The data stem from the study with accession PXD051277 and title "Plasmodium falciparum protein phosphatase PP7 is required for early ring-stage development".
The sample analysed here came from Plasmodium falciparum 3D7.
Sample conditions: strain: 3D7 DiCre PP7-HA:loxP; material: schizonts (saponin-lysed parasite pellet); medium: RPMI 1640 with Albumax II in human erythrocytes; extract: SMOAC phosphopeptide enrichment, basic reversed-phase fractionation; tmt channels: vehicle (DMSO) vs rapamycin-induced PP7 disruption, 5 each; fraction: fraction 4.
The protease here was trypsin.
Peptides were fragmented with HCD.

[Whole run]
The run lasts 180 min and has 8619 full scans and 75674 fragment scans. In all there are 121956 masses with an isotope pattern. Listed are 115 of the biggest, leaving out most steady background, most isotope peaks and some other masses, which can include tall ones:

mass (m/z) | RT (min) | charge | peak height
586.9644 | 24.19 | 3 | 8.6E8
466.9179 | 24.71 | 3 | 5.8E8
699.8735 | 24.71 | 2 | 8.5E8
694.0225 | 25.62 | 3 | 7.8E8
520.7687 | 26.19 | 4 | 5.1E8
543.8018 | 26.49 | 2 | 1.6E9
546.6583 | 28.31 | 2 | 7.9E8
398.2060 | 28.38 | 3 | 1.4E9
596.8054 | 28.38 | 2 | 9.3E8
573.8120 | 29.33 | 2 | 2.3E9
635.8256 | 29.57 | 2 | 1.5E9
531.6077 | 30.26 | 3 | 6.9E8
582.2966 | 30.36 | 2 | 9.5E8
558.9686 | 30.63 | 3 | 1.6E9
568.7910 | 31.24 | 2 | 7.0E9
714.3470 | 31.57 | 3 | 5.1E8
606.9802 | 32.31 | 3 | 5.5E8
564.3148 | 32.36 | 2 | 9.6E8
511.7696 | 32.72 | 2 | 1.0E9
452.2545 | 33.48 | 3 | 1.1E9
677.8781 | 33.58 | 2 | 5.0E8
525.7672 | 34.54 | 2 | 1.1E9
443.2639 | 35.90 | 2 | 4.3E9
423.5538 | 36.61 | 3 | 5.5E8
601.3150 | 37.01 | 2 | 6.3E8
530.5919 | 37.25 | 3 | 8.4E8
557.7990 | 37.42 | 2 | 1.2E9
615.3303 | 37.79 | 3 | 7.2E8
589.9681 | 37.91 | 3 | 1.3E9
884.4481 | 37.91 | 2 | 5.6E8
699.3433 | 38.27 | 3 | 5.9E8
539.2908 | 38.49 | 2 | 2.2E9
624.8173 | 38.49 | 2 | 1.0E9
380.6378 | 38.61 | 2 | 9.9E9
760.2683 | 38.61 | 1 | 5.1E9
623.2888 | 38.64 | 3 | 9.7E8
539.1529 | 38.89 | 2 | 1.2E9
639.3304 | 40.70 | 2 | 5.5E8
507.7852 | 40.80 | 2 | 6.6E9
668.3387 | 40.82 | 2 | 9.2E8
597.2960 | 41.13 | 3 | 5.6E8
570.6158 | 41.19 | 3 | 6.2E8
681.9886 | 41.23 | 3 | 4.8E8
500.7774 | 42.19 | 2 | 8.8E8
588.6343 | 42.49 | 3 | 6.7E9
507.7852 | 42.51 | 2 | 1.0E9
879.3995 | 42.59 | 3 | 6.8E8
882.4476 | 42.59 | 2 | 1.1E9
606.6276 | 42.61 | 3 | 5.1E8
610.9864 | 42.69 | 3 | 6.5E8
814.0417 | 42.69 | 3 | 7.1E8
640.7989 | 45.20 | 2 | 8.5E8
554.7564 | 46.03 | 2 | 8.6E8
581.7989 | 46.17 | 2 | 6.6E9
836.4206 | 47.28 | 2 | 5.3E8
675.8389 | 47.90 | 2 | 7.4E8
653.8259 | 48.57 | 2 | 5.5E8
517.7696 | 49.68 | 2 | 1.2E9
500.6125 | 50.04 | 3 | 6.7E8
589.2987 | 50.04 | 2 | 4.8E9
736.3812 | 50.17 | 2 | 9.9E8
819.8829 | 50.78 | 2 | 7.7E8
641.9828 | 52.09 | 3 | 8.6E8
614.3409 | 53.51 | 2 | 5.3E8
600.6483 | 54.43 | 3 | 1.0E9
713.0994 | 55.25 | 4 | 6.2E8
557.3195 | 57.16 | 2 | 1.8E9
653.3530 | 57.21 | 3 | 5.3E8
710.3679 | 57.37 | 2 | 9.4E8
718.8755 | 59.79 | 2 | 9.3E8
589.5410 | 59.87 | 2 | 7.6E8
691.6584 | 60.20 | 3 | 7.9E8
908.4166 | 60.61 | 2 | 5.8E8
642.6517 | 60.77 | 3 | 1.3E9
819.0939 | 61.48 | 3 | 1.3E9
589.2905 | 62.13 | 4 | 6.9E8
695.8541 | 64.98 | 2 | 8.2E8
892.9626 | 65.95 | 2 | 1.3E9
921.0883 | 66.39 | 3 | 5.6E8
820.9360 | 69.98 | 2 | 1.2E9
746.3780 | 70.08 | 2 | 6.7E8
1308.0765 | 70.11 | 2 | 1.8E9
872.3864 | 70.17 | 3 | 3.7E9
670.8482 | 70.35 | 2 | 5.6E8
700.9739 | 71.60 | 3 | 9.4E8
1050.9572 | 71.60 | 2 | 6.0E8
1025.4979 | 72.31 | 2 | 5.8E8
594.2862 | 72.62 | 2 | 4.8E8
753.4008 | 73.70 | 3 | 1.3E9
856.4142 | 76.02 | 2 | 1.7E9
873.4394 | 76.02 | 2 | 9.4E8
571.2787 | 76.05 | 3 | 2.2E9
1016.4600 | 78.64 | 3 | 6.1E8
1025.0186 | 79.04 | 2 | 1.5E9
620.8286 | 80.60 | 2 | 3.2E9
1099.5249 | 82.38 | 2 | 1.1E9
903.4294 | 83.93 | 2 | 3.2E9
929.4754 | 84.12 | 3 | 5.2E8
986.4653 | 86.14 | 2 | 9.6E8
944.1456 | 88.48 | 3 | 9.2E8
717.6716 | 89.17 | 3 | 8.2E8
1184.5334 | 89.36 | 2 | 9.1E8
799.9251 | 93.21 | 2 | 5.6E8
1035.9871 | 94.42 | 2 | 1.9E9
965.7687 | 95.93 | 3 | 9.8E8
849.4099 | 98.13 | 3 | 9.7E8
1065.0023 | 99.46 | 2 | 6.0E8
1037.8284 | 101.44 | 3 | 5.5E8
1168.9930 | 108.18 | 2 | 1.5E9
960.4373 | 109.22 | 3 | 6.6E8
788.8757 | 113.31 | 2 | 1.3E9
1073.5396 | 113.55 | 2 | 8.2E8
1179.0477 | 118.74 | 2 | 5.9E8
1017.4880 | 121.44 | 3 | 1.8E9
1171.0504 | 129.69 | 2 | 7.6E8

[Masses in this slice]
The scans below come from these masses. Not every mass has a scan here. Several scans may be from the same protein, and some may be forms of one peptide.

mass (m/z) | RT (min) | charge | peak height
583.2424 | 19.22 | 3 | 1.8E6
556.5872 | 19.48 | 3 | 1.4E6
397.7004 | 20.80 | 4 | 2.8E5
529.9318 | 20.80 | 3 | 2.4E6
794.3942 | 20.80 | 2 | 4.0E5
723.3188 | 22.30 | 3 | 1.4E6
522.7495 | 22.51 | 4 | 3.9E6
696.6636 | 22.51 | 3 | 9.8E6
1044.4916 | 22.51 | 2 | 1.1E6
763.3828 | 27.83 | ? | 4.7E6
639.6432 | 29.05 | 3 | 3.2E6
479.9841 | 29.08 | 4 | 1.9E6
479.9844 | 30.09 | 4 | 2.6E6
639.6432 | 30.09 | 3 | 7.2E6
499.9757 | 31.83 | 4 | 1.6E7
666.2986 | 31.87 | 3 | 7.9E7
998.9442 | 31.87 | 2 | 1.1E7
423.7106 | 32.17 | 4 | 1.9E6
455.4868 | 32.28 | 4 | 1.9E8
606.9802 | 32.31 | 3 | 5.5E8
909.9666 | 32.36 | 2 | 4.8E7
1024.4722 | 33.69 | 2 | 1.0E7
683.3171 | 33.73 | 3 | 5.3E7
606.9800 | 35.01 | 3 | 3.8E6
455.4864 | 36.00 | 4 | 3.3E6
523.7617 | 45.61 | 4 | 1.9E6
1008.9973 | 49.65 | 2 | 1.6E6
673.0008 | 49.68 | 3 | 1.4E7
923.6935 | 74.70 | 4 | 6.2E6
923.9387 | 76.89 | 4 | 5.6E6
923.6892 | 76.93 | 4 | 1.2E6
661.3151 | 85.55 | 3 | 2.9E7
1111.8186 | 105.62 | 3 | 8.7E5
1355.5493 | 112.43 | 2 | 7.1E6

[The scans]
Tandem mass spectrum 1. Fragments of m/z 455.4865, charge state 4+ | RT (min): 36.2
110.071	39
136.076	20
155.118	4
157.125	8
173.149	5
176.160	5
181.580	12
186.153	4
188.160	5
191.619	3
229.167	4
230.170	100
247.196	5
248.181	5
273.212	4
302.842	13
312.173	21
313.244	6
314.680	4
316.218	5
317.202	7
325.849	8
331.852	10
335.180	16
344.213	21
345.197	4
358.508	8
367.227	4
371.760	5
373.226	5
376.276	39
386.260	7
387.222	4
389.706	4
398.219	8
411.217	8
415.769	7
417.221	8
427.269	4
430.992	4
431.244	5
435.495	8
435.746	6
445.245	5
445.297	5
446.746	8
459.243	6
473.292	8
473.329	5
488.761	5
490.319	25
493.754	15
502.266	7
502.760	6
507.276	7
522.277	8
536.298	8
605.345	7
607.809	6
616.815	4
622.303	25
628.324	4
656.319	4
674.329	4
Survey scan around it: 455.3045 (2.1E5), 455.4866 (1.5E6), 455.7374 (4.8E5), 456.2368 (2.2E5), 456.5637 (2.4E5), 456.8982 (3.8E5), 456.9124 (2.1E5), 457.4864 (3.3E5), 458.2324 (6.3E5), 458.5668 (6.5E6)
Leading candidate: [TMT6plex]-NYDRRS[Phospho]IDNK[TMT6plex]
Estimated probability: 99%
Annotation:
- 230.170: tag ion
- 376.276: y1
- 622.303: b3
- 490.319: y2
- 312.173: b5^3
- 344.213: b1
- 136.076: imm(Y)
- 473.292: y2-NH3
- 605.345: y3
- 507.276: b2
- 502.266: b6-H3PO4^2
- 459.243: b5-NH3^2
- 316.218: a1
- 431.244: prec-H3PO4^4+i
- 430.992: prec-H3PO4^4
- 389.706: b4^2

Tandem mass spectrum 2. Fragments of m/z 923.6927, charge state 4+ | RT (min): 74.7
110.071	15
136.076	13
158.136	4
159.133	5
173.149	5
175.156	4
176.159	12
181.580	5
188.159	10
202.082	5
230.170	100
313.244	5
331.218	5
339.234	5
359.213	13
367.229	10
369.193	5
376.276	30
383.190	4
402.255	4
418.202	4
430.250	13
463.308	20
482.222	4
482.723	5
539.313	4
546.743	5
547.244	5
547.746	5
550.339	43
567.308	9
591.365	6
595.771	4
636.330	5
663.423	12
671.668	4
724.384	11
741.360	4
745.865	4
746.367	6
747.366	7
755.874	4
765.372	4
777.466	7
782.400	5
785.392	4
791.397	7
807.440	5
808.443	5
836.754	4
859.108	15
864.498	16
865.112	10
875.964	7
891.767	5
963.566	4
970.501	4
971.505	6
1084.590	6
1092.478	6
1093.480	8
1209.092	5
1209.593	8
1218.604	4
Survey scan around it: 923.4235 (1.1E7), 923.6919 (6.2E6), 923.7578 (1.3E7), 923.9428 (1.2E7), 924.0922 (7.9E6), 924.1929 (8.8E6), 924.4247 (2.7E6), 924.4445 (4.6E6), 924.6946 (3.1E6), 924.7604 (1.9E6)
Leading candidate: [TMT6plex]-EAHS[Phospho]ES[Phospho]EEPVHK[TMT6plex]NDGSTLYVSNLSSK[TMT6plex]
Estimated probability: 30%
Alternative assignments: [TMT6plex]-EAHS[Phospho]ESEEPVHK[TMT6plex]NDGS[Phospho]TLYVSNLSSK[TMT6plex] 20%; [TMT6plex]-EAHS[Phospho]ESEEPVHK[TMT6plex]NDGSTLY[Phospho]VSNLSSK[TMT6plex] 15%; [TMT6plex]-EAHS[Phospho]ESEEPVHK[TMT6plex]NDGST[Phospho]LYVSNLSSK[TMT6plex] 15%; something unlisted 20%
Annotation (first sequence):
- 230.170: tag ion
- 550.339: y3
- 376.276: y1
- 463.308: y2
- 864.498: y6
- 110.071: imm(H)
- 359.213: b1
- 430.250: b2
- 136.076: imm(Y)
- 663.423: y4
- 567.308: b3
- 777.466: y5
- 636.330: b4-H3PO4
- 331.218: a1
- 402.255: a2
- 539.313: a3
- 765.372: b5-H3PO4
- 383.190: b5-H3PO4^2
- 963.566: y7

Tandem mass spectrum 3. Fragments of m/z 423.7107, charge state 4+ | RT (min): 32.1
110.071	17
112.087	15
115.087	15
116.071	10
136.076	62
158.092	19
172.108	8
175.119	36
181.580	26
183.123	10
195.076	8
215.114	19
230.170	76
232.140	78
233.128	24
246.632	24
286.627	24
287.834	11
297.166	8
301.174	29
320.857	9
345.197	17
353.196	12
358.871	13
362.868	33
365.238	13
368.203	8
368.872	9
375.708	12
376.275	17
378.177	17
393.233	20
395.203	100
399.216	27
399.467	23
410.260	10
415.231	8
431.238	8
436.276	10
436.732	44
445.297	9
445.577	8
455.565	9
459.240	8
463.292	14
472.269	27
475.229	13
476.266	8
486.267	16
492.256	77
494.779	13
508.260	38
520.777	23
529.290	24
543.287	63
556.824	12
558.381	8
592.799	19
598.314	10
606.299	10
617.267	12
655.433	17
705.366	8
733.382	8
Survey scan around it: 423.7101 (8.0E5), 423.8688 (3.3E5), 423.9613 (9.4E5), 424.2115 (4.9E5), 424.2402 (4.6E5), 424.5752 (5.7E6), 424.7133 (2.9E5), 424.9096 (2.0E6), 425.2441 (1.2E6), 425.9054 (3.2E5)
Leading candidate: [TMT6plex]-YDS[Phospho]RRVNPYGR
Estimated probability: 99%
Annotation:
- 395.203: y3
- 232.140: y2
- 492.256: y4
- 230.170: tag ion
- 136.076: imm(Y)
- 508.260: b2
- 175.119: y1
- 399.216: prec-H3PO4^4
- 246.632: y4^2
- 399.467: prec-H3PO4^4+i
- 393.233: b1
- 158.092: y1-NH3
- 215.114: y2-NH3
- 378.177: y3-NH3
- 112.087: imm(R-NH3)
- 365.238: a1
- 494.779: b6-H3PO4^2
- 475.229: y4-NH3
- 606.299: y5
- 733.382: b4-H3PO4
- 431.238: y7^2
- 705.366: y6

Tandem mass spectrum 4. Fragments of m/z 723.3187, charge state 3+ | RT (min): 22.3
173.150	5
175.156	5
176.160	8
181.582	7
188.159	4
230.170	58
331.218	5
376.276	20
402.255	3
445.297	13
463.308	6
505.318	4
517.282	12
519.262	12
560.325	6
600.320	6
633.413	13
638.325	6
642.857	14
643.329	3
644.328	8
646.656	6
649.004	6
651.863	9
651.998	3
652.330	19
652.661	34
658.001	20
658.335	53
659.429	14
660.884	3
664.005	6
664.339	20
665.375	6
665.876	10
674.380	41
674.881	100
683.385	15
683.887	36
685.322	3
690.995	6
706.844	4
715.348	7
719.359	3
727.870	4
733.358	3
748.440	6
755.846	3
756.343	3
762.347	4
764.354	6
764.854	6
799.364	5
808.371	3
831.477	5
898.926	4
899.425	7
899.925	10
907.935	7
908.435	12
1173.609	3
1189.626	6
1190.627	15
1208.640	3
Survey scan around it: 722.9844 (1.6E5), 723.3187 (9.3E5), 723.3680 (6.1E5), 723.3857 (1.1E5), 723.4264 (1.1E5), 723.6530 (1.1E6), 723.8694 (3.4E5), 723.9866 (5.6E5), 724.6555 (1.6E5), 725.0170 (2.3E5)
Leading candidate: [TMT6plex]-SSDNERGPS[Phospho]RDDS[Phospho]K[TMT6plex]
Estimated probability: 85%
Alternative assignments: something unlisted 15%
Annotation:
- 230.170: tag ion
- 376.276: y1
- 445.297: y2-H3PO4
- 519.262: b3
- 764.854: b12-H3PO4^2+i
- 560.325: y3-H3PO4
- 764.354: b12-H3PO4^2
- 706.844: b11-H3PO4^2
- 762.347: b5

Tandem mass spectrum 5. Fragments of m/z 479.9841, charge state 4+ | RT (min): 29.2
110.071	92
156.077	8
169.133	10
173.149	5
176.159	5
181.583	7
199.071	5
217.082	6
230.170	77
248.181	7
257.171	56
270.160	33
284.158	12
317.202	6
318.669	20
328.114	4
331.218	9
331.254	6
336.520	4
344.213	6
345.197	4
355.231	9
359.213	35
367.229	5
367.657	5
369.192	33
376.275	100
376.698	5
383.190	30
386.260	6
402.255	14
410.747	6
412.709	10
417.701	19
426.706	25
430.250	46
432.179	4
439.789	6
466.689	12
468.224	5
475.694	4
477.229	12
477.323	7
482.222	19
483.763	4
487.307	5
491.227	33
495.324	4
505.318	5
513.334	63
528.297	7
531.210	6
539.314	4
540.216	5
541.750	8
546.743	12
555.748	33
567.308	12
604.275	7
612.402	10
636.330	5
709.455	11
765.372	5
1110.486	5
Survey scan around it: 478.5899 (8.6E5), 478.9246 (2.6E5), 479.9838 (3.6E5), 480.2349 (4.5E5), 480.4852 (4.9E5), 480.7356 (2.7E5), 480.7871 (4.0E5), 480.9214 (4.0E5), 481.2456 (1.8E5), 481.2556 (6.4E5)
Leading candidate: [TMT6plex]-EAHS[Phospho]ESEEPVHK[TMT6plex]
Estimated probability: 99%
Annotation:
- 376.275: y1
- 110.071: imm(H)
- 230.170: tag ion
- 513.334: y2
- 257.171: y2^2
- 430.250: b2
- 359.213: b1
- 491.227: b7-H3PO4^2
- 555.748: b8-H3PO4^2
- 383.190: b5-H3PO4^2
- 426.706: b6-H3PO4^2
- 318.669: b4-H3PO4^2
- 402.255: a2
- 567.308: b3
- 284.158: b3^2
- 466.689: b6-H2O^2
- 709.455: y4
- 612.402: y3
- 331.218: a1
- 355.231: y4^2
- 604.275: b9-H3PO4^2
- 217.082: internal ES
- 531.210: b7-H2O^2
- 410.747: y5-H2O^2
- 765.372: b5-H3PO4
- 636.330: b4-H3PO4
- 199.071: internal ES-H2O
- 1110.486: b8-H3PO4
- 540.216: b7^2
- 367.657: b4^2
- 475.694: b6^2
- 495.324: y2-H2O
- 539.314: a3
- 432.179: b5^2

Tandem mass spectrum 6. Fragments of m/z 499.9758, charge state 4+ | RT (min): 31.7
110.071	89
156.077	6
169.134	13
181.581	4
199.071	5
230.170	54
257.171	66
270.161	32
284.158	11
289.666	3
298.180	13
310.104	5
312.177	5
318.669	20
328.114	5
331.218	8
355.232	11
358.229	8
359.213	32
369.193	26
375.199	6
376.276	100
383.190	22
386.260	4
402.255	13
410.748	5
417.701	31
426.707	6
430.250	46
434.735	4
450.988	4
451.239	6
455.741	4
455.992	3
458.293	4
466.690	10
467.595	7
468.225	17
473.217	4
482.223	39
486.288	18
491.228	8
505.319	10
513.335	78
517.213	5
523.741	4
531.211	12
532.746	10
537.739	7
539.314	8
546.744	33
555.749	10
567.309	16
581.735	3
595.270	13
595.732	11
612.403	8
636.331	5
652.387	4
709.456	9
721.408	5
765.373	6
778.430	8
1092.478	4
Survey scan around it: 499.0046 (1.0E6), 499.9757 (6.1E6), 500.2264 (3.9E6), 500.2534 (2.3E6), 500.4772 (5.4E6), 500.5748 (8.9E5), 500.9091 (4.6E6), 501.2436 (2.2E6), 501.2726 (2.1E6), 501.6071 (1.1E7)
Against scan 5, this peptide measures about 79.97 Da heavier. Recurring here: that scan's b3, b3^2, y1, y2, y2^2, y3, y4 and y4^2.
Leading candidate: [TMT6plex]-EAHS[Phospho]ES[Phospho]EEPVHK[TMT6plex]
Estimated probability: 99%
Annotation:
- 376.276: y1
- 110.071: imm(H)
- 513.335: y2
- 257.171: y2^2
- 230.170: tag ion
- 430.250: b2
- 359.213: b1
- 383.190: b5-H3PO4^2
- 318.669: b4-H3PO4^2
- 567.309: b3
- 402.255: a2
- 531.211: b7-H3PO4^2
- 595.732: b8-H3PO4^2
- 355.232: y4^2
- 284.158: b3^2
- 466.690: b6-H3PO4^2
- 709.456: y4
- 612.403: y3
- 331.218: a1
- 539.314: a3
- 765.373: b5-H3PO4
- 410.748: y5-H2O^2
- 636.331: b4-H3PO4

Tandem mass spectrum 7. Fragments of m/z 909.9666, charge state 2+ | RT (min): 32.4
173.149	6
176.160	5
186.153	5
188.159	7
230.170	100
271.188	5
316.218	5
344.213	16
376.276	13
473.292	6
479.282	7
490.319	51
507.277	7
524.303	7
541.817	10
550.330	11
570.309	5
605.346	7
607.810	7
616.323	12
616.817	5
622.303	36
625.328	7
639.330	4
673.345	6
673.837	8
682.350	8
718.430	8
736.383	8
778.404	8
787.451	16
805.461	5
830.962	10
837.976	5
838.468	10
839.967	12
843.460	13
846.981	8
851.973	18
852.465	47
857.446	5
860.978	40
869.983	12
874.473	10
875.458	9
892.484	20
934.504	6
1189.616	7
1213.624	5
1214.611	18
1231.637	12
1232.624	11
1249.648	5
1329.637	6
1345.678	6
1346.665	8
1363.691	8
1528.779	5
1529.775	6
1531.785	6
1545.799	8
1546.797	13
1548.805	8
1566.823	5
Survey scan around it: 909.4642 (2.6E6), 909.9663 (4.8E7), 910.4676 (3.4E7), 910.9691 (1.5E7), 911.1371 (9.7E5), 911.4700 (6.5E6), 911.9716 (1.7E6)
Same neutral mass as scan 1, at another charge, but 4 min earlier. Shared peaks include that scan's b1, b2, b3, y1, y2 and y3.
Leading candidate: [TMT6plex]-NYDRRS[Phospho]IDNK[TMT6plex]
Estimated probability: 99%
Annotation:
- 230.170: tag ion
- 490.319: y2
- 860.978: prec-H3PO4^2
- 622.303: b3
- 787.451: y5-H3PO4
- 344.213: b1
- 376.276: y1
- 616.323: b8-H3PO4^2
- 1231.637: b8-H3PO4
- 550.330: y7-H3PO4^2
- 778.404: b4
- 718.430: y4
- 507.277: b2
- 479.282: a2
- 605.346: y3
- 473.292: y2-NH3
- 673.345: b9-H3PO4^2
- 934.504: b5
- 1345.678: b9-H3PO4
- 316.218: a1

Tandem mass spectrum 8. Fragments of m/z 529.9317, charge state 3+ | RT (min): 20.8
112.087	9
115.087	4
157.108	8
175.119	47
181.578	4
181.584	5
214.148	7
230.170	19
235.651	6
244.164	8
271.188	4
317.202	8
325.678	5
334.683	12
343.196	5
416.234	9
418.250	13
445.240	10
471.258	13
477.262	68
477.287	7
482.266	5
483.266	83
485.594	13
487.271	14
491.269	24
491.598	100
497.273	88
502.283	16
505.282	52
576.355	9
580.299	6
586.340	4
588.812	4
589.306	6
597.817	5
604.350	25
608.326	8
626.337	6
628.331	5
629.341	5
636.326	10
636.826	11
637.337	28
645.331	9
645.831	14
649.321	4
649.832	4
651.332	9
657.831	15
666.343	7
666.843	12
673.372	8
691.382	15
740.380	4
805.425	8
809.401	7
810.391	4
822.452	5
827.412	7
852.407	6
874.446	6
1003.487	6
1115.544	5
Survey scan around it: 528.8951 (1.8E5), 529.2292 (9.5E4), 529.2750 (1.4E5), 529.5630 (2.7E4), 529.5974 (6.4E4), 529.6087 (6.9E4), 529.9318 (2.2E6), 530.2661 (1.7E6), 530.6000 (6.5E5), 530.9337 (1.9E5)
Leading candidate: [TMT6plex]-STSVSNS[Phospho]ERRR
Estimated probability: 99%
Annotation:
- 497.273: prec-H3PO4^3
- 505.282: b3
- 175.119: y1
- 604.350: b4
- 230.170: tag ion
- 691.382: b5
- 487.271: b3-H2O
- 418.250: b2
- 112.087: imm(R-NH3)
- 576.355: a4
- 805.425: b6
- 244.164: y3^2
- 157.108: y1-H2O
- 317.202: b1
- 673.372: b5-H2O
- 477.287: a3
- 235.651: y3-NH3^2
- 874.446: b7-H3PO4
- 580.299: b9-H3PO4^2
- 1003.487: b8-H3PO4
- 343.196: y5-H3PO4^2
- 586.340: b4-H2O

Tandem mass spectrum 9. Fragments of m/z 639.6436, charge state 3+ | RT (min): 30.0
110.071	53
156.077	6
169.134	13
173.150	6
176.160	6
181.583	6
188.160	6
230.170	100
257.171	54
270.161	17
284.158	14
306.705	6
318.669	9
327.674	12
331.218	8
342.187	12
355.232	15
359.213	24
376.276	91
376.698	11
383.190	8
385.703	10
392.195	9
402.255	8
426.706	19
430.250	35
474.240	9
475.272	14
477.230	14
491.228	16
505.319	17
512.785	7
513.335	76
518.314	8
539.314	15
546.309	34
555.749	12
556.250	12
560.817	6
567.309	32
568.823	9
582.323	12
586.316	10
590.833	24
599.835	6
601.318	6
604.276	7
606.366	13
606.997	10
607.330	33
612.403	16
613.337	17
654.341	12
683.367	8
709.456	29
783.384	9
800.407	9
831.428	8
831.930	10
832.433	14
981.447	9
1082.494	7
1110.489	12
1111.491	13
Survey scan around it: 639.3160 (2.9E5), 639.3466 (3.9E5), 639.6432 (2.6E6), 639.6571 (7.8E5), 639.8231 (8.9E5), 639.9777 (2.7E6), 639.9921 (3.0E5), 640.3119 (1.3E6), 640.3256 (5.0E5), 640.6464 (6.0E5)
The same neutral mass as scan 5, in a different charge state. A modification may sit on another residue here, which would move the fragments between the two sites. Recurring here: that scan's b3, b3^2, y1, y2, y2^2, y3, y4 and y4^2.
Leading candidate: [TMT6plex]-EAHSES[Phospho]EEPVHK[TMT6plex]
Estimated probability: 99%
Annotation:
- 230.170: tag ion
- 376.276: y1
- 513.335: y2
- 257.171: y2^2
- 110.071: imm(H)
- 430.250: b2
- 567.309: b3
- 709.456: y4
- 359.213: b1
- 426.706: b6-H3PO4^2
- 491.228: b7-H3PO4^2
- 612.403: y3
- 355.232: y4^2
- 539.314: a3
- 475.272: y6-H2O^2
- 284.158: b3^2
- 1111.491: b8-H3PO4+i
- 556.250: b8-H3PO4^2+i
- 1110.489: b8-H3PO4
- 555.749: b8-H3PO4^2
- 654.341: b4
- 327.674: b4^2
- 981.447: b7-H3PO4
- 318.669: b4-H2O^2
- 392.195: b5^2
- 783.384: b5
- 383.190: b5-H2O^2
- 331.218: a1
- 402.255: a2
- 604.276: b9-H3PO4^2
- 306.705: y3^2

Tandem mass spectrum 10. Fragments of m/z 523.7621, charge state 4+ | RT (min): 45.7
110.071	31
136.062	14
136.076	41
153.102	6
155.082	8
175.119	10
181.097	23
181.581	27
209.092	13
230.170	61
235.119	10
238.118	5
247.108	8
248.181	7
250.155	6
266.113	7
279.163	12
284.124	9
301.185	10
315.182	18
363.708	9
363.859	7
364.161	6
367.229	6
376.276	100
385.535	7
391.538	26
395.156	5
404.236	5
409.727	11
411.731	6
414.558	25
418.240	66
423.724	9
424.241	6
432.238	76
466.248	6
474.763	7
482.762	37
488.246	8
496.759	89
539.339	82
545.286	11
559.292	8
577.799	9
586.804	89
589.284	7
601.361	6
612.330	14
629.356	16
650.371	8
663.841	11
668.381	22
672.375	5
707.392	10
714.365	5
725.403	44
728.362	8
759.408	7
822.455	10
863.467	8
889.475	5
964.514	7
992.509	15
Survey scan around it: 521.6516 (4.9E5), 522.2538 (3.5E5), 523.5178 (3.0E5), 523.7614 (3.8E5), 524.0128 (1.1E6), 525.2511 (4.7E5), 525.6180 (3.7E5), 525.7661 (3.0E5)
Leading candidate: [TMT6plex]-RNEPHEPT[Phospho]PGEYK[TMT6plex]
Estimated probability: 99%
Annotation:
- 376.276: y1
- 586.804: b8-H3PO4^2
- 496.759: b6^2
- 539.339: y2
- 432.238: b5^2
- 230.170: tag ion
- 725.403: y4
- 136.076: imm(Y)
- 110.071: imm(H)
- 668.381: y3
- 315.182: b3^2
- 629.356: b3
- 992.509: b6
- 612.330: b3-NH3
- 545.286: b7^2
- 663.841: b10-H3PO4^2
- 235.119: internal PH
- 822.455: y5
- 707.392: y4-H2O
- 363.708: b4^2
- 423.724: b5-NH3^2
- 284.124: internal PGE
- 728.362: b11-H3PO4^2
- 863.467: b5
- 488.246: b6-NH3^2
- 650.371: y3-H2O
- 155.082: internal PG
- 964.514: a6
- 266.113: internal PGE-H2O
- 363.859: b7^3
- 601.361: a3
- 411.731: y5^2
- 364.161: internal EPH

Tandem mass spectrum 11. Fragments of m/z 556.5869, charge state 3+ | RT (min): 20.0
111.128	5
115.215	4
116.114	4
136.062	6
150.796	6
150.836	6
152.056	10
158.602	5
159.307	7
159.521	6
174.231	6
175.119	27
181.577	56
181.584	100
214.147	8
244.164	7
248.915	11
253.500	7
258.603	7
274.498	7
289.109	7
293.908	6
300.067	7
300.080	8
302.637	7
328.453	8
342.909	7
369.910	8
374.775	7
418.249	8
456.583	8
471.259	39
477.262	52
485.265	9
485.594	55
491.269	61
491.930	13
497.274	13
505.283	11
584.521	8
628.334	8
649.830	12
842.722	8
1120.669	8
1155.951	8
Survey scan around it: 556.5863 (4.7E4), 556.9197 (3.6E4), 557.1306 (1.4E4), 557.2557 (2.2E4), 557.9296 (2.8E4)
Relative to scan 8, the neutral mass is about 79.97 Da heavier. Recurring here: scan 8's b2, b3, y1 and y3^2.
Leading candidate: [TMT6plex]-STSVS[Phospho]NS[Phospho]ERRR
Estimated probability: 70%
Alternative assignments: [TMT6plex]-STS[Phospho]VSNS[Phospho]ERRR 10%; [TMT6plex]-STS[Phospho]VS[Phospho]NSERRR 5%; something unlisted 15%
Annotation (first sequence):
- 175.119: y1
- 505.283: b3
- 418.249: b2
- 244.164: y3^2

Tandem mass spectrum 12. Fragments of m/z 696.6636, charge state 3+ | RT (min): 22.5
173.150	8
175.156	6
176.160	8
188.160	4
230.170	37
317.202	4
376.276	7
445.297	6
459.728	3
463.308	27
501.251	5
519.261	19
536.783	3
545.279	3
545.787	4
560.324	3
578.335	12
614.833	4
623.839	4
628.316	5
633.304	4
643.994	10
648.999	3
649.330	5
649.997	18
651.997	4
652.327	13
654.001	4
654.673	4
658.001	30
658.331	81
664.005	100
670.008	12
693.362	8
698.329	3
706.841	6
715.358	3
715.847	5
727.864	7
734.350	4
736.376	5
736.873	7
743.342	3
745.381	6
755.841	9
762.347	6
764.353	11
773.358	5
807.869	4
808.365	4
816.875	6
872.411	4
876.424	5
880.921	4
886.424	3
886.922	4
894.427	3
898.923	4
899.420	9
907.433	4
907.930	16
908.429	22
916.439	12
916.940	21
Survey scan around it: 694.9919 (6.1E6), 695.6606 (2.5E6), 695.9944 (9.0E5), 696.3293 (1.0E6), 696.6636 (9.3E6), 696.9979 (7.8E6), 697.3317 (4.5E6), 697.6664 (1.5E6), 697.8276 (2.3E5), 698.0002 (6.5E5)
Compared with scan 4, the neutral mass is about 79.97 Da lighter. The peaks in common include scan 4's b3, b5 and y1.
Leading candidate: [TMT6plex]-SSDNERGPS[Phospho]RDDSK[TMT6plex]
Estimated probability: 99%
Annotation:
- 664.005: prec-H3PO4^3
- 230.170: tag ion
- 463.308: y2
- 519.261: b3
- 578.335: y3
- 764.353: b12-H3PO4^2
- 693.362: y4
- 736.873: y11-H3PO4^2+i
- 376.276: y1
- 762.347: b5
- 706.841: b11-H3PO4^2
- 445.297: y2-H2O
- 501.251: b3-H2O
- 736.376: y11-H3PO4^2
- 649.330: b10-H3PO4^2
- 317.202: b1
- 808.365: b13-H3PO4^2+i
- 633.304: b4
- 807.869: b13-H3PO4^2
- 614.833: y9-H3PO4^2
- 734.350: a5
- 560.324: y3-H2O
- 459.728: b6^2
- 536.783: y8-H3PO4^2

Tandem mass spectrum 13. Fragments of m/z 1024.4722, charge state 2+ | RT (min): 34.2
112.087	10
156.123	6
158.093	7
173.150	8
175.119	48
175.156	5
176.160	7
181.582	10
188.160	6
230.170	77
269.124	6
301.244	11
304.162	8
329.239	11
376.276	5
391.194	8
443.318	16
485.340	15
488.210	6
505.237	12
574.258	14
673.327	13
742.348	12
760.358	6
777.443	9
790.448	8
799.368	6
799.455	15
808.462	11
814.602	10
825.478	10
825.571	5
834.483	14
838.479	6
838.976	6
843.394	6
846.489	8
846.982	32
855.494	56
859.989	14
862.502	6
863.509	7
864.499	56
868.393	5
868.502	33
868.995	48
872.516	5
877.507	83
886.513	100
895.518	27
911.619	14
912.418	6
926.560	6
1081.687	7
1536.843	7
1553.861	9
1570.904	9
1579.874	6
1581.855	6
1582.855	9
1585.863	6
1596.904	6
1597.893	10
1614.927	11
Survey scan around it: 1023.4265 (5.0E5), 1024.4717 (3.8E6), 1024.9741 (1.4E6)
Leading candidate: [TMT6plex]-VRK[TMT6plex]S[Phospho]T[Phospho]SVS[Phospho]NSER
Estimated probability: 75%
Alternative assignments: [TMT6plex]-VRK[TMT6plex]S[Phospho]TS[Phospho]VS[Phospho]NSER 15%
Annotation (first sequence):
- 230.170: tag ion
- 175.119: y1
- 485.340: b2
- 911.619: b4-H3PO4
- 574.258: y5-H3PO4
- 673.327: y6-H3PO4
- 505.237: y4
- 329.239: b1
- 301.244: a1
- 112.087: imm(R-NH3)
- 814.602: a3
- 391.194: y3
- 304.162: y2
- 158.093: y1-NH3
- 760.358: y7-H3PO4
- 488.210: y4-NH3
- 825.571: b3-NH3

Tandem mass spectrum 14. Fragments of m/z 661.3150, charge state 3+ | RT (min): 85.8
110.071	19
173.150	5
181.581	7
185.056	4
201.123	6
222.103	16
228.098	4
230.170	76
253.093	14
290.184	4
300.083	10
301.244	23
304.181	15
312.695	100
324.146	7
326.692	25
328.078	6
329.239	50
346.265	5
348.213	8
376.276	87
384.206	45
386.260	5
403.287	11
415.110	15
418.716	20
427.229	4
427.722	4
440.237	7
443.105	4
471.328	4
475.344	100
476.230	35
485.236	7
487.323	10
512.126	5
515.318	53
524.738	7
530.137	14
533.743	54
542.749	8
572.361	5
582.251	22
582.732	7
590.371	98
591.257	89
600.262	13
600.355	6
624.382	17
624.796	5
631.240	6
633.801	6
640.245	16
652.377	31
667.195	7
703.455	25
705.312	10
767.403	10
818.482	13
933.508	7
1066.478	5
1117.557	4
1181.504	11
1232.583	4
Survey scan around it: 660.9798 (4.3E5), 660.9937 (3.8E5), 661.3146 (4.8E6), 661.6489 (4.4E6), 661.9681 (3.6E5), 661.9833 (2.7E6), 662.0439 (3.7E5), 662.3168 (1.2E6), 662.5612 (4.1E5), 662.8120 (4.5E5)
Leading candidate: [TMT6plex]-VWHDS[Phospho]DDDIDVK[TMT6plex]
Estimated probability: 99%
Annotation:
- 475.344: y2
- 590.371: y3
- 591.257: b8-H3PO4^2
- 376.276: y1
- 230.170: tag ion
- 533.743: b7-H3PO4^2
- 515.318: b2
- 329.239: b1
- 384.206: b4^2
- 476.230: b6-H3PO4^2
- 652.377: b3
- 326.692: b3^2
- 703.455: y4
- 301.244: a1
- 418.716: b5-H3PO4^2
- 110.071: imm(H)
- 624.382: a3
- 640.245: b8^2
- 253.093: internal HD
- 818.482: y5
- 1181.504: b8-H3PO4
- 767.403: b4
- 705.312: b10-H3PO4^2
- 487.323: a2
- 582.732: b7^2
- 933.508: y6
- 324.146: internal WH
- 631.240: b8-H2O^2
- 572.361: y3-H2O
- 1066.478: b7-H3PO4
- 1117.557: y8-H3PO4
- 1232.583: y9-H3PO4

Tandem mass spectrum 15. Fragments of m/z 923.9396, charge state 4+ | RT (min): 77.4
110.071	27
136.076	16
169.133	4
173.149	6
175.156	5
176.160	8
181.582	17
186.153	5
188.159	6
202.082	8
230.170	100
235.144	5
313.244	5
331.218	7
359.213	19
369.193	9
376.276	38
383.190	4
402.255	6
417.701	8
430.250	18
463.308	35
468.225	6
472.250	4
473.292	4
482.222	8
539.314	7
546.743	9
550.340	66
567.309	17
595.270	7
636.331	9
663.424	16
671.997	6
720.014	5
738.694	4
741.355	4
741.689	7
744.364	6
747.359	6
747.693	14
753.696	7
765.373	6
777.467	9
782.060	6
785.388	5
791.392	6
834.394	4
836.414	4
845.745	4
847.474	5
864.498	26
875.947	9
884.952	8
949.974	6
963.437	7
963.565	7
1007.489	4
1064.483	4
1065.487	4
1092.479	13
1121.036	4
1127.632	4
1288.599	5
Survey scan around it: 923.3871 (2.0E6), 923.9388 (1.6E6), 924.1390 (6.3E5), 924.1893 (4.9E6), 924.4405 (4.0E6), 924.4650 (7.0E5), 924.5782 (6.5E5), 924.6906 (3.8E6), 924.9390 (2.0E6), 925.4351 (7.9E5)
Leading candidate: [TMT6plex]-EAHS[Phospho]ESEEPVHK[TMT6plex]N[Deamidated]DGS[Phospho]TLYVSNLSSK[TMT6plex]
Estimated probability: 25%
Alternative assignments: [TMT6plex]-EAHS[Phospho]ESEEPVHK[TMT6plex]NDGS[Phospho]TLYVSNLSSK[TMT6plex] isolated at M+1 20%; [TMT6plex]-EAHS[Phospho]ESEEPVHK[TMT6plex]NDGSTLY[Phospho]VSNLSSK[TMT6plex] isolated at M+1 15%; [TMT6plex]-EAHS[Phospho]ES[Phospho]EEPVHK[TMT6plex]NDGSTLYVSNLSSK[TMT6plex] isolated at M+1 15%; something unlisted 25%
Annotation (first sequence):
- 230.170: tag ion
- 550.340: y3
- 376.276: y1
- 463.308: y2
- 110.071: imm(H)
- 864.498: y6
- 359.213: b1
- 430.250: b2
- 567.309: b3
- 136.076: imm(Y)
- 663.424: y4
- 777.467: y5
- 636.331: b4-H3PO4
- 202.082: internal SN
- 539.314: a3
- 963.565: y7
- 331.218: a1
- 765.373: b5-H3PO4
- 402.255: a2
- 847.474: y6-NH3
- 473.292: internal K[TMT6plex]N[Deamidated]
- 383.190: b5-H3PO4^2

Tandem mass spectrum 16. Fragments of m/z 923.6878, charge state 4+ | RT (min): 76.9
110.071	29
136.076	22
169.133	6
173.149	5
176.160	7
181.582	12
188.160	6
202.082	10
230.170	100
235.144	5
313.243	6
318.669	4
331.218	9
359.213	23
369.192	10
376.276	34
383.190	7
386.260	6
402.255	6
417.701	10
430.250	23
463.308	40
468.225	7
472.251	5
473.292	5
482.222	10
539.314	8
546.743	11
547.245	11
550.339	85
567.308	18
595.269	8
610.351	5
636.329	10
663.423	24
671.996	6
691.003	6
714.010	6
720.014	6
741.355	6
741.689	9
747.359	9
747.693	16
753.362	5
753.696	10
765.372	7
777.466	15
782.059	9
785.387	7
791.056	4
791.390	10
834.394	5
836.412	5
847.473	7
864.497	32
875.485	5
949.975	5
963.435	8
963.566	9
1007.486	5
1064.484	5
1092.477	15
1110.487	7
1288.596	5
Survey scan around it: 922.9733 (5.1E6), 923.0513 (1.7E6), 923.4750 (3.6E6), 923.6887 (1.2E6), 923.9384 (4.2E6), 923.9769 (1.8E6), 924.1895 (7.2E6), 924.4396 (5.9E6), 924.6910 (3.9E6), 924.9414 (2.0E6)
Leading candidate: [TMT6plex]-EAHS[Phospho]ESEEPVHK[TMT6plex]NDGS[Phospho]TLYVSNLSSK[TMT6plex]
Estimated probability: 35%
Alternative assignments: [TMT6plex]-EAHS[Phospho]ESEEPVHK[TMT6plex]NDGSTLY[Phospho]VSNLSSK[TMT6plex] 30%; [TMT6plex]-EAHS[Phospho]ESEEPVHK[TMT6plex]NDGST[Phospho]LYVSNLSSK[TMT6plex] 20%; something unlisted 15%
Annotation (first sequence):
- 230.170: tag ion
- 550.339: y3
- 463.308: y2
- 376.276: y1
- 864.497: y6
- 110.071: imm(H)
- 663.423: y4
- 359.213: b1
- 430.250: b2
- 136.076: imm(Y)
- 567.308: b3
- 777.466: y5
- 636.329: b4-H3PO4
- 202.082: internal SN
- 331.218: a1
- 963.566: y7
- 539.314: a3
- 765.372: b5-H3PO4
- 383.190: b5-H3PO4^2
- 847.473: y6-NH3
- 1110.487: b8-H3PO4
- 402.255: a2
- 1064.484: b14^2
- 318.669: b4-H3PO4^2

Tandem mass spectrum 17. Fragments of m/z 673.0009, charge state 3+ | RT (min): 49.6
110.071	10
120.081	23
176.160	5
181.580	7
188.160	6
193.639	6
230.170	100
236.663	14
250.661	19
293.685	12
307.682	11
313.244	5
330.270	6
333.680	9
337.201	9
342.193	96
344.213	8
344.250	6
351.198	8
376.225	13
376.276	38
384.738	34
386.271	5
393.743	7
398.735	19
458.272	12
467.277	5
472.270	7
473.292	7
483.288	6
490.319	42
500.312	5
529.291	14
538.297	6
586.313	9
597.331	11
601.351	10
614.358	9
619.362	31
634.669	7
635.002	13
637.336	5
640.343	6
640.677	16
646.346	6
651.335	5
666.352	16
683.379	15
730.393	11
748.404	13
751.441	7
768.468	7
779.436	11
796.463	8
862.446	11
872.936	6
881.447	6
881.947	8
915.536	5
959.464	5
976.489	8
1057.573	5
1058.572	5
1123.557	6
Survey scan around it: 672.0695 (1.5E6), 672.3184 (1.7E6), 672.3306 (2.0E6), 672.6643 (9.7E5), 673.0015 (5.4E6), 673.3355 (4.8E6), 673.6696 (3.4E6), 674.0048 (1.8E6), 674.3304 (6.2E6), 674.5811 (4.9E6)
Leading candidate: [TMT6plex]-RNNS[Phospho]IFNNEENK[TMT6plex]
Estimated probability: 99%
Annotation:
- 230.170: tag ion
- 342.193: b4-H3PO4^2
- 490.319: y2
- 376.276: y1
- 619.362: y3
- 120.081: imm(F)
- 398.735: b5-H3PO4^2
- 250.661: b2^2
- 683.379: b4-H3PO4
- 529.291: b7-H3PO4^2
- 748.404: y4
- 730.393: y4-H2O
- 307.682: b3^2
- 597.331: b3-NH3
- 862.446: y5
- 601.351: y3-H2O
- 586.313: b8-H3PO4^2
- 614.358: b3
- 976.489: y6
- 796.463: b5-H3PO4
- 473.292: y2-NH3
- 472.270: b6-H3PO4^2
- 640.343: prec-H3PO4^3
- 193.639: b1^2
- 1123.557: y7
- 483.288: b2-NH3
- 386.271: b1
- 500.312: b2
- 1058.572: b7-H3PO4+i
- 959.464: y6-NH3
- 1057.573: b7-H3PO4

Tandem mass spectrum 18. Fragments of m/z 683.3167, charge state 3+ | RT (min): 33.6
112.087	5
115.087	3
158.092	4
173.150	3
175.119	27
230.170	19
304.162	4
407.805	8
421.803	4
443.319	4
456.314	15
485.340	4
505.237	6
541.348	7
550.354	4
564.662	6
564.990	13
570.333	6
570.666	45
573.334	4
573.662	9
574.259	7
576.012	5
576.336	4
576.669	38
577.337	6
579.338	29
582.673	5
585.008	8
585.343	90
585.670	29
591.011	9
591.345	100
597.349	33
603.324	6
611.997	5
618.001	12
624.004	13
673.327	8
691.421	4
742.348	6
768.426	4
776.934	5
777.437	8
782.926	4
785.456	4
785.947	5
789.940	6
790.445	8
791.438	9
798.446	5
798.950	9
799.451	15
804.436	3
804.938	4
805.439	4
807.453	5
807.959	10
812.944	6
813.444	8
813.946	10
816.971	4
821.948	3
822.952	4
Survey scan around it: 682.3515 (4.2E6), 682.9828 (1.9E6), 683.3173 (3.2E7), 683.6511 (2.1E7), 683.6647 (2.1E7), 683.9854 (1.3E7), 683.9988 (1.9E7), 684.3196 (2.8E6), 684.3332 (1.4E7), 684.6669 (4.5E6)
Leading candidate: [TMT6plex]-VRK[TMT6plex]S[Phospho]TS[Phospho]VS[Phospho]NSER
Estimated probability: 50%
Alternative assignments: [TMT6plex]-VRK[TMT6plex]S[Phospho]T[Phospho]SVS[Phospho]NSER 20%; something unlisted 30%
Annotation (first sequence):
- 175.119: y1
- 230.170: tag ion
- 456.314: b4-H3PO4^2
- 673.327: y6-H3PO4
- 574.259: y5-H3PO4
- 505.237: y4
- 112.087: imm(R-NH3)
- 485.340: b2
- 421.803: b3^2
- 304.162: y2
- 158.092: y1-NH3

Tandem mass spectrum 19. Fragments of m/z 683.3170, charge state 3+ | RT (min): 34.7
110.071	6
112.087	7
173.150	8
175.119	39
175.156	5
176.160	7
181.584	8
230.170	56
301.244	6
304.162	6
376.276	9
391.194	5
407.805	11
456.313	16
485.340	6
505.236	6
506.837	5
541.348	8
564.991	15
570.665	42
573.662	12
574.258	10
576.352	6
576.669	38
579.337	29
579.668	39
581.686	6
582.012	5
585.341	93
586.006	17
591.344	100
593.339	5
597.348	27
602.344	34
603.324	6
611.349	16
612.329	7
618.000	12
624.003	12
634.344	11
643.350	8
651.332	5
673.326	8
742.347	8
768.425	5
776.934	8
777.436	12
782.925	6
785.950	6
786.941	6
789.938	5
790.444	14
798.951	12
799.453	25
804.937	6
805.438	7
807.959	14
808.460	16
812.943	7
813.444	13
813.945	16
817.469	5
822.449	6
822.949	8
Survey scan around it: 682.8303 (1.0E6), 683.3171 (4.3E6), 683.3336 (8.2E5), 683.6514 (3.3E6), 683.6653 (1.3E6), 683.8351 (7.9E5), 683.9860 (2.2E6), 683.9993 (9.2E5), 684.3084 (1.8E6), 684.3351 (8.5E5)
Leading candidate: [TMT6plex]-VRK[TMT6plex]S[Phospho]TS[Phospho]VS[Phospho]NSER
Estimated probability: 70%
Alternative assignments: [TMT6plex]-VRK[TMT6plex]ST[Phospho]S[Phospho]VS[Phospho]NSER 5%; something unlisted 25%
Annotation (first sequence):
- 230.170: tag ion
- 175.119: y1
- 456.313: b4-H3PO4^2
- 574.258: y5-H3PO4
- 673.326: y6-H3PO4
- 112.087: imm(R-NH3)
- 505.236: y4
- 301.244: a1
- 485.340: b2
- 304.162: y2
- 391.194: y3
- 506.837: b5-H3PO4^2

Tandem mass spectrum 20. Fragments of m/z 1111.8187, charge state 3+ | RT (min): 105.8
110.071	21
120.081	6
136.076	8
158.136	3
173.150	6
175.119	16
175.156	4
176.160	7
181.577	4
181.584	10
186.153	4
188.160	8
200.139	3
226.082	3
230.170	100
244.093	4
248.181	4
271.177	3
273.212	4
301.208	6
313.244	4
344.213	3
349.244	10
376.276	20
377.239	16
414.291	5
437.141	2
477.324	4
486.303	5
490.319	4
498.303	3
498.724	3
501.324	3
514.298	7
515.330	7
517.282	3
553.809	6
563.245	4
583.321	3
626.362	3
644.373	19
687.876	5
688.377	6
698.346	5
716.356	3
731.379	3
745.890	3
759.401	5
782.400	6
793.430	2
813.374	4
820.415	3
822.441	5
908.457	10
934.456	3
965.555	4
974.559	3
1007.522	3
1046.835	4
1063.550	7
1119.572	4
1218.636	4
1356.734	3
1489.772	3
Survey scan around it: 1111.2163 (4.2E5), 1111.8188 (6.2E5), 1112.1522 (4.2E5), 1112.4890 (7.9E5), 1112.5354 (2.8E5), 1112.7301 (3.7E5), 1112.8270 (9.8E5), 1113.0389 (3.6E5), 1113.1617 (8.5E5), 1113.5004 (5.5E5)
Leading candidate: [TMT6plex]-FHS[Phospho]DDS[Phospho]NEFNYVDEK[TMT6plex]EDENLIR
Estimated probability: 50%
Alternative assignments: [TMT6plex]-FHS[Phospho]DDSNEFNY[Phospho]VDEK[TMT6plex]EDENLIR 30%; [TMT6plex]-FHSDDS[Phospho]NEFNY[Phospho]VDEK[TMT6plex]EDENLIR 20%
Annotation (first sequence):
- 230.170: tag ion
- 110.071: imm(H)
- 644.373: y5
- 377.239: b1
- 175.119: y1
- 349.244: a1
- 136.076: imm(Y)
- 514.298: b2
- 515.330: y4
- 688.377: y9^2+i
- 120.081: imm(F)
- 486.303: a2
- 687.876: y9^2
- 759.401: y6
- 698.346: b4-H3PO4
- 813.374: b5-H3PO4
- 626.362: y5-H2O
- 731.379: internal DEK[TMT6plex]E
- 583.321: b3-H3PO4
- 271.177: y2-NH3
- 1489.772: y10
- 498.303: y4-NH3
- 1356.734: y9-H2O

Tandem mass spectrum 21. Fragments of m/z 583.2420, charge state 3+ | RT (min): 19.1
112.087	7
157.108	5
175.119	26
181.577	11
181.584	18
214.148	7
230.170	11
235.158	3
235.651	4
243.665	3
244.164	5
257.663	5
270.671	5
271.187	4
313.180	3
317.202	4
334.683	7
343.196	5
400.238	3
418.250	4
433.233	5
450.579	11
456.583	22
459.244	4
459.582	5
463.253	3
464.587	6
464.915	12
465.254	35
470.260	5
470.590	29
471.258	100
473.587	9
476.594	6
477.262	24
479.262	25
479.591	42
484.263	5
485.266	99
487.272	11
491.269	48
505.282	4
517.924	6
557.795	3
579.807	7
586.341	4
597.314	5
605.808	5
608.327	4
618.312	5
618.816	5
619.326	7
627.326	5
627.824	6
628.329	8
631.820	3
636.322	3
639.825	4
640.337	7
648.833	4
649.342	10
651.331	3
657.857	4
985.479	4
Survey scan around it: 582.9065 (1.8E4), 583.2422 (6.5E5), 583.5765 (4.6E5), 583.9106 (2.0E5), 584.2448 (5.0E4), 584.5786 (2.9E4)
Compared with scan 8, this peptide measures about 159.93 Da heavier. Recurring here: that scan's b1, b2, y1 and y3^2.
Leading candidate: [TMT6plex]-STS[Phospho]VS[Phospho]NS[Phospho]ERRR
Estimated probability: 50%
Alternative assignments: something unlisted 50%
Annotation:
- 175.119: y1
- 230.170: tag ion
- 487.272: b3-H3PO4
- 112.087: imm(R-NH3)
- 244.164: y3^2
- 157.108: y1-H2O
- 343.196: y5-H3PO4^2
- 418.250: b2
- 586.341: b4-H3PO4
- 317.202: b1
- 235.651: y3-NH3^2
- 400.238: b2-H2O

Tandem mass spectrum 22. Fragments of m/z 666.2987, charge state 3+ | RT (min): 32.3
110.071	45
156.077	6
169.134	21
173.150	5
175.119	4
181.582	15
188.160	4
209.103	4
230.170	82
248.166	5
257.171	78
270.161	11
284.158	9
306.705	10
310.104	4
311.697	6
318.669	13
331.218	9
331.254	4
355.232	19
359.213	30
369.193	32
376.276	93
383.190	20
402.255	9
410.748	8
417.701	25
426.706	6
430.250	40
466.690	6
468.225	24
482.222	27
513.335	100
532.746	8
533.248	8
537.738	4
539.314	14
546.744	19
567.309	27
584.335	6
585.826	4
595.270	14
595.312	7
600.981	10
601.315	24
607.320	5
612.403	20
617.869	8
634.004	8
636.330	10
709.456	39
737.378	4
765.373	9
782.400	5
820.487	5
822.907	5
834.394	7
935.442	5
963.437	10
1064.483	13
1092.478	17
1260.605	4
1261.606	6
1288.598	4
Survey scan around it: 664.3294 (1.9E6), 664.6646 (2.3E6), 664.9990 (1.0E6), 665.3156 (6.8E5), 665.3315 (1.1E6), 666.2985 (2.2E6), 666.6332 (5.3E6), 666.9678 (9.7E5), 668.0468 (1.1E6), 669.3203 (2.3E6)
The same neutral mass as scan 6, at another charge. Shared peaks include that scan's b3, b3^2, y1, y2, y2^2, y3, y4 and y4^2.
Leading candidate: [TMT6plex]-EAHS[Phospho]ES[Phospho]EEPVHK[TMT6plex]
Estimated probability: 99%
Annotation:
- 513.335: y2
- 376.276: y1
- 230.170: tag ion
- 257.171: y2^2
- 110.071: imm(H)
- 430.250: b2
- 709.456: y4
- 359.213: b1
- 567.309: b3
- 383.190: b5-H3PO4^2
- 612.403: y3
- 355.232: y4^2
- 539.314: a3
- 318.669: b4-H3PO4^2
- 306.705: y3^2
- 636.330: b4-H3PO4
- 765.373: b5-H3PO4
- 331.218: a1
- 284.158: b3^2
- 402.255: a2
- 410.748: y5-H2O^2
- 466.690: b6-H3PO4^2
- 820.487: y5-H2O
- 209.103: internal AH

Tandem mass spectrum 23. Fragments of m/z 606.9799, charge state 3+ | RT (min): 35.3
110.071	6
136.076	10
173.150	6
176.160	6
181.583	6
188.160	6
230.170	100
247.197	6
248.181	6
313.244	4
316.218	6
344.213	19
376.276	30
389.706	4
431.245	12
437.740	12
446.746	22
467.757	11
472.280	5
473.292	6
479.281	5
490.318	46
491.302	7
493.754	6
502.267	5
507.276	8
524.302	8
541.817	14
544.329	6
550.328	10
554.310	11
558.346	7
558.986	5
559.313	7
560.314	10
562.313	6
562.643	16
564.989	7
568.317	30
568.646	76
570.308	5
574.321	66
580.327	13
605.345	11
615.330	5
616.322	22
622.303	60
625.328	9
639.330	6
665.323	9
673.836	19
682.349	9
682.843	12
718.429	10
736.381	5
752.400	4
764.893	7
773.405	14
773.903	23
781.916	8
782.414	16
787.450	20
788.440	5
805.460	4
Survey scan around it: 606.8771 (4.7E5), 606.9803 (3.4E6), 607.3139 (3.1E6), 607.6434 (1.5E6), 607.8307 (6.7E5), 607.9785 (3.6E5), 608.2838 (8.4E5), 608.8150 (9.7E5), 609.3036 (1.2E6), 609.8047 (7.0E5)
The same neutral mass as scan 7, at another charge, but 3 min later. The peaks in common include scan 7's b1, b2, b3, y1, y2, y3 and y4.
Leading candidate: [TMT6plex]-NYDRRS[Phospho]IDNK[TMT6plex]
Estimated probability: 99%
Annotation:
- 230.170: tag ion
- 574.321: prec-H3PO4^3
- 622.303: b3
- 490.318: y2
- 376.276: y1
- 616.322: b8-H3PO4^2
- 787.450: y5-H3PO4
- 344.213: b1
- 467.757: b5^2
- 605.345: y3
- 136.076: imm(Y)
- 718.429: y4
- 550.328: y7-H3PO4^2
- 507.276: b2
- 316.218: a1
- 473.292: y2-NH3
- 479.281: a2
- 472.280: y6-H3PO4^2
- 502.267: b6-H3PO4^2
- 389.706: b4^2

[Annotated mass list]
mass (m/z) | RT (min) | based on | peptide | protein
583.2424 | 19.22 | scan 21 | [TMT6plex]-STS[Phospho]VS[Phospho]NS[Phospho]ERRR (uncertain) | Transformer-2 protein homolog beta, putative (Q8IK12), if the peptide is right
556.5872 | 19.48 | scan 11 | [TMT6plex]-STSVS[Phospho]NS[Phospho]ERRR (site uncertain) | Transformer-2 protein homolog beta, putative (Q8IK12)
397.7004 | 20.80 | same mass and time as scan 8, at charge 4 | [TMT6plex]-STSVSNS[Phospho]ERRR | Transformer-2 protein homolog beta, putative (Q8IK12)
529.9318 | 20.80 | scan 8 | [TMT6plex]-STSVSNS[Phospho]ERRR | Transformer-2 protein homolog beta, putative (Q8IK12)
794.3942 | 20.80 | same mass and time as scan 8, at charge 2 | [TMT6plex]-STSVSNS[Phospho]ERRR | Transformer-2 protein homolog beta, putative (Q8IK12)
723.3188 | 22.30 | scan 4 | [TMT6plex]-SSDNERGPS[Phospho]RDDS[Phospho]K[TMT6plex] | Transformer-2 protein homolog beta, putative (Q8IK12)
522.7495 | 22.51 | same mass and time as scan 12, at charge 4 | [TMT6plex]-SSDNERGPS[Phospho]RDDSK[TMT6plex] | Transformer-2 protein homolog beta, putative (Q8IK12)
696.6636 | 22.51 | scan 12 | [TMT6plex]-SSDNERGPS[Phospho]RDDSK[TMT6plex] | Transformer-2 protein homolog beta, putative (Q8IK12)
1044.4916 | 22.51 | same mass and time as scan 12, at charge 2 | [TMT6plex]-SSDNERGPS[Phospho]RDDSK[TMT6plex] | Transformer-2 protein homolog beta, putative (Q8IK12)
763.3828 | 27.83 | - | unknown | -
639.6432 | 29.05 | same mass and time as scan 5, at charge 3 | [TMT6plex]-EAHS[Phospho]ESEEPVHK[TMT6plex] | Transformer-2 protein homolog beta, putative (Q8IK12)
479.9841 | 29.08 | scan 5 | [TMT6plex]-EAHS[Phospho]ESEEPVHK[TMT6plex] | Transformer-2 protein homolog beta, putative (Q8IK12)
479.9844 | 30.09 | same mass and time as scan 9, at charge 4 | [TMT6plex]-EAHSES[Phospho]EEPVHK[TMT6plex] | Transformer-2 protein homolog beta, putative (Q8IK12)
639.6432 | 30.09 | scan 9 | [TMT6plex]-EAHSES[Phospho]EEPVHK[TMT6plex] | Transformer-2 protein homolog beta, putative (Q8IK12)
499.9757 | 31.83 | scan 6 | [TMT6plex]-EAHS[Phospho]ES[Phospho]EEPVHK[TMT6plex] | Transformer-2 protein homolog beta, putative (Q8IK12)
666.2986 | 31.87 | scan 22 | [TMT6plex]-EAHS[Phospho]ES[Phospho]EEPVHK[TMT6plex] | Transformer-2 protein homolog beta, putative (Q8IK12)
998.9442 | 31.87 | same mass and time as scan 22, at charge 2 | [TMT6plex]-EAHS[Phospho]ES[Phospho]EEPVHK[TMT6plex] | Transformer-2 protein homolog beta, putative (Q8IK12)
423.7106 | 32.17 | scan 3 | [TMT6plex]-YDS[Phospho]RRVNPYGR | Transformer-2 protein homolog beta, putative (Q8IK12)
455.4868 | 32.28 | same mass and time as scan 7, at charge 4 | [TMT6plex]-NYDRRS[Phospho]IDNK[TMT6plex] | Transformer-2 protein homolog beta, putative (Q8IK12)
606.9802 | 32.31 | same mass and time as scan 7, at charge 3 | [TMT6plex]-NYDRRS[Phospho]IDNK[TMT6plex] | Transformer-2 protein homolog beta, putative (Q8IK12)
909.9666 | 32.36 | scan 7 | [TMT6plex]-NYDRRS[Phospho]IDNK[TMT6plex] | Transformer-2 protein homolog beta, putative (Q8IK12)
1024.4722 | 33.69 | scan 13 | [TMT6plex]-VRK[TMT6plex]S[Phospho]T[Phospho]SVS[Phospho]NSER (site uncertain) | Transformer-2 protein homolog beta, putative (Q8IK12)
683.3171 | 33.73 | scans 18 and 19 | [TMT6plex]-VRK[TMT6plex]S[Phospho]TS[Phospho]VS[Phospho]NSER (uncertain) | Transformer-2 protein homolog beta, putative (Q8IK12), if the peptide is right
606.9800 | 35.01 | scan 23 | [TMT6plex]-NYDRRS[Phospho]IDNK[TMT6plex] | Transformer-2 protein homolog beta, putative (Q8IK12)
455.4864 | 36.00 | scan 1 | [TMT6plex]-NYDRRS[Phospho]IDNK[TMT6plex] | Transformer-2 protein homolog beta, putative (Q8IK12)
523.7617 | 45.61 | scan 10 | [TMT6plex]-RNEPHEPT[Phospho]PGEYK[TMT6plex] | Transformer-2 protein homolog beta, putative (Q8IK12)
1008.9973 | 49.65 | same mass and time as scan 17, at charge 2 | [TMT6plex]-RNNS[Phospho]IFNNEENK[TMT6plex] | WD repeat-containing protein, putative (Q8I5H3)
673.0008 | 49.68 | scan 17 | [TMT6plex]-RNNS[Phospho]IFNNEENK[TMT6plex] | WD repeat-containing protein, putative (Q8I5H3)
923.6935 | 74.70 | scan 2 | [TMT6plex]-EAHS[Phospho]ES[Phospho]EEPVHK[TMT6plex]NDGSTLYVSNLSSK[TMT6plex] (only a guess) | Transformer-2 protein homolog beta, putative (Q8IK12), if the peptide is right
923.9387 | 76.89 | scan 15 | [TMT6plex]-EAHS[Phospho]ESEEPVHK[TMT6plex]N[Deamidated]DGS[Phospho]TLYVSNLSSK[TMT6plex] (only a guess) | Transformer-2 protein homolog beta, putative (Q8IK12), if the peptide is right
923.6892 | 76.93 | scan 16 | [TMT6plex]-EAHS[Phospho]ESEEPVHK[TMT6plex]NDGS[Phospho]TLYVSNLSSK[TMT6plex] (site uncertain) | Transformer-2 protein homolog beta, putative (Q8IK12)
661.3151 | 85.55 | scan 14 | [TMT6plex]-VWHDS[Phospho]DDDIDVK[TMT6plex] | WD repeat-containing protein, putative (Q8I5H3)
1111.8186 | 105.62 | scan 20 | [TMT6plex]-FHS[Phospho]DDS[Phospho]NEFNYVDEK[TMT6plex]EDENLIR (site uncertain) | WD repeat-containing protein, putative (Q8I5H3)
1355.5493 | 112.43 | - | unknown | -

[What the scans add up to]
- Scans 1, 3, 4, 5, 6, 7, 8, 9, 10, 11, 12, 13, 16, 22 and 23: 8 peptides of Transformer-2 protein homolog beta, putative (PF3D7_1002400.1, Q8IK12). These scans cover residues 5-30, 98-110, 139-149, 177-186, 200-213 and 221-234 of its 248 residues. Scans 2, 15, 18, 19 and 21 may belong here too.
- Scans 14, 17 and 20: 3 peptides of WD repeat-containing protein, putative (PF3D7_1224400, Q8I5H3). These scans cover residues 62-73, 166-177 and 193-214 of its 595 residues.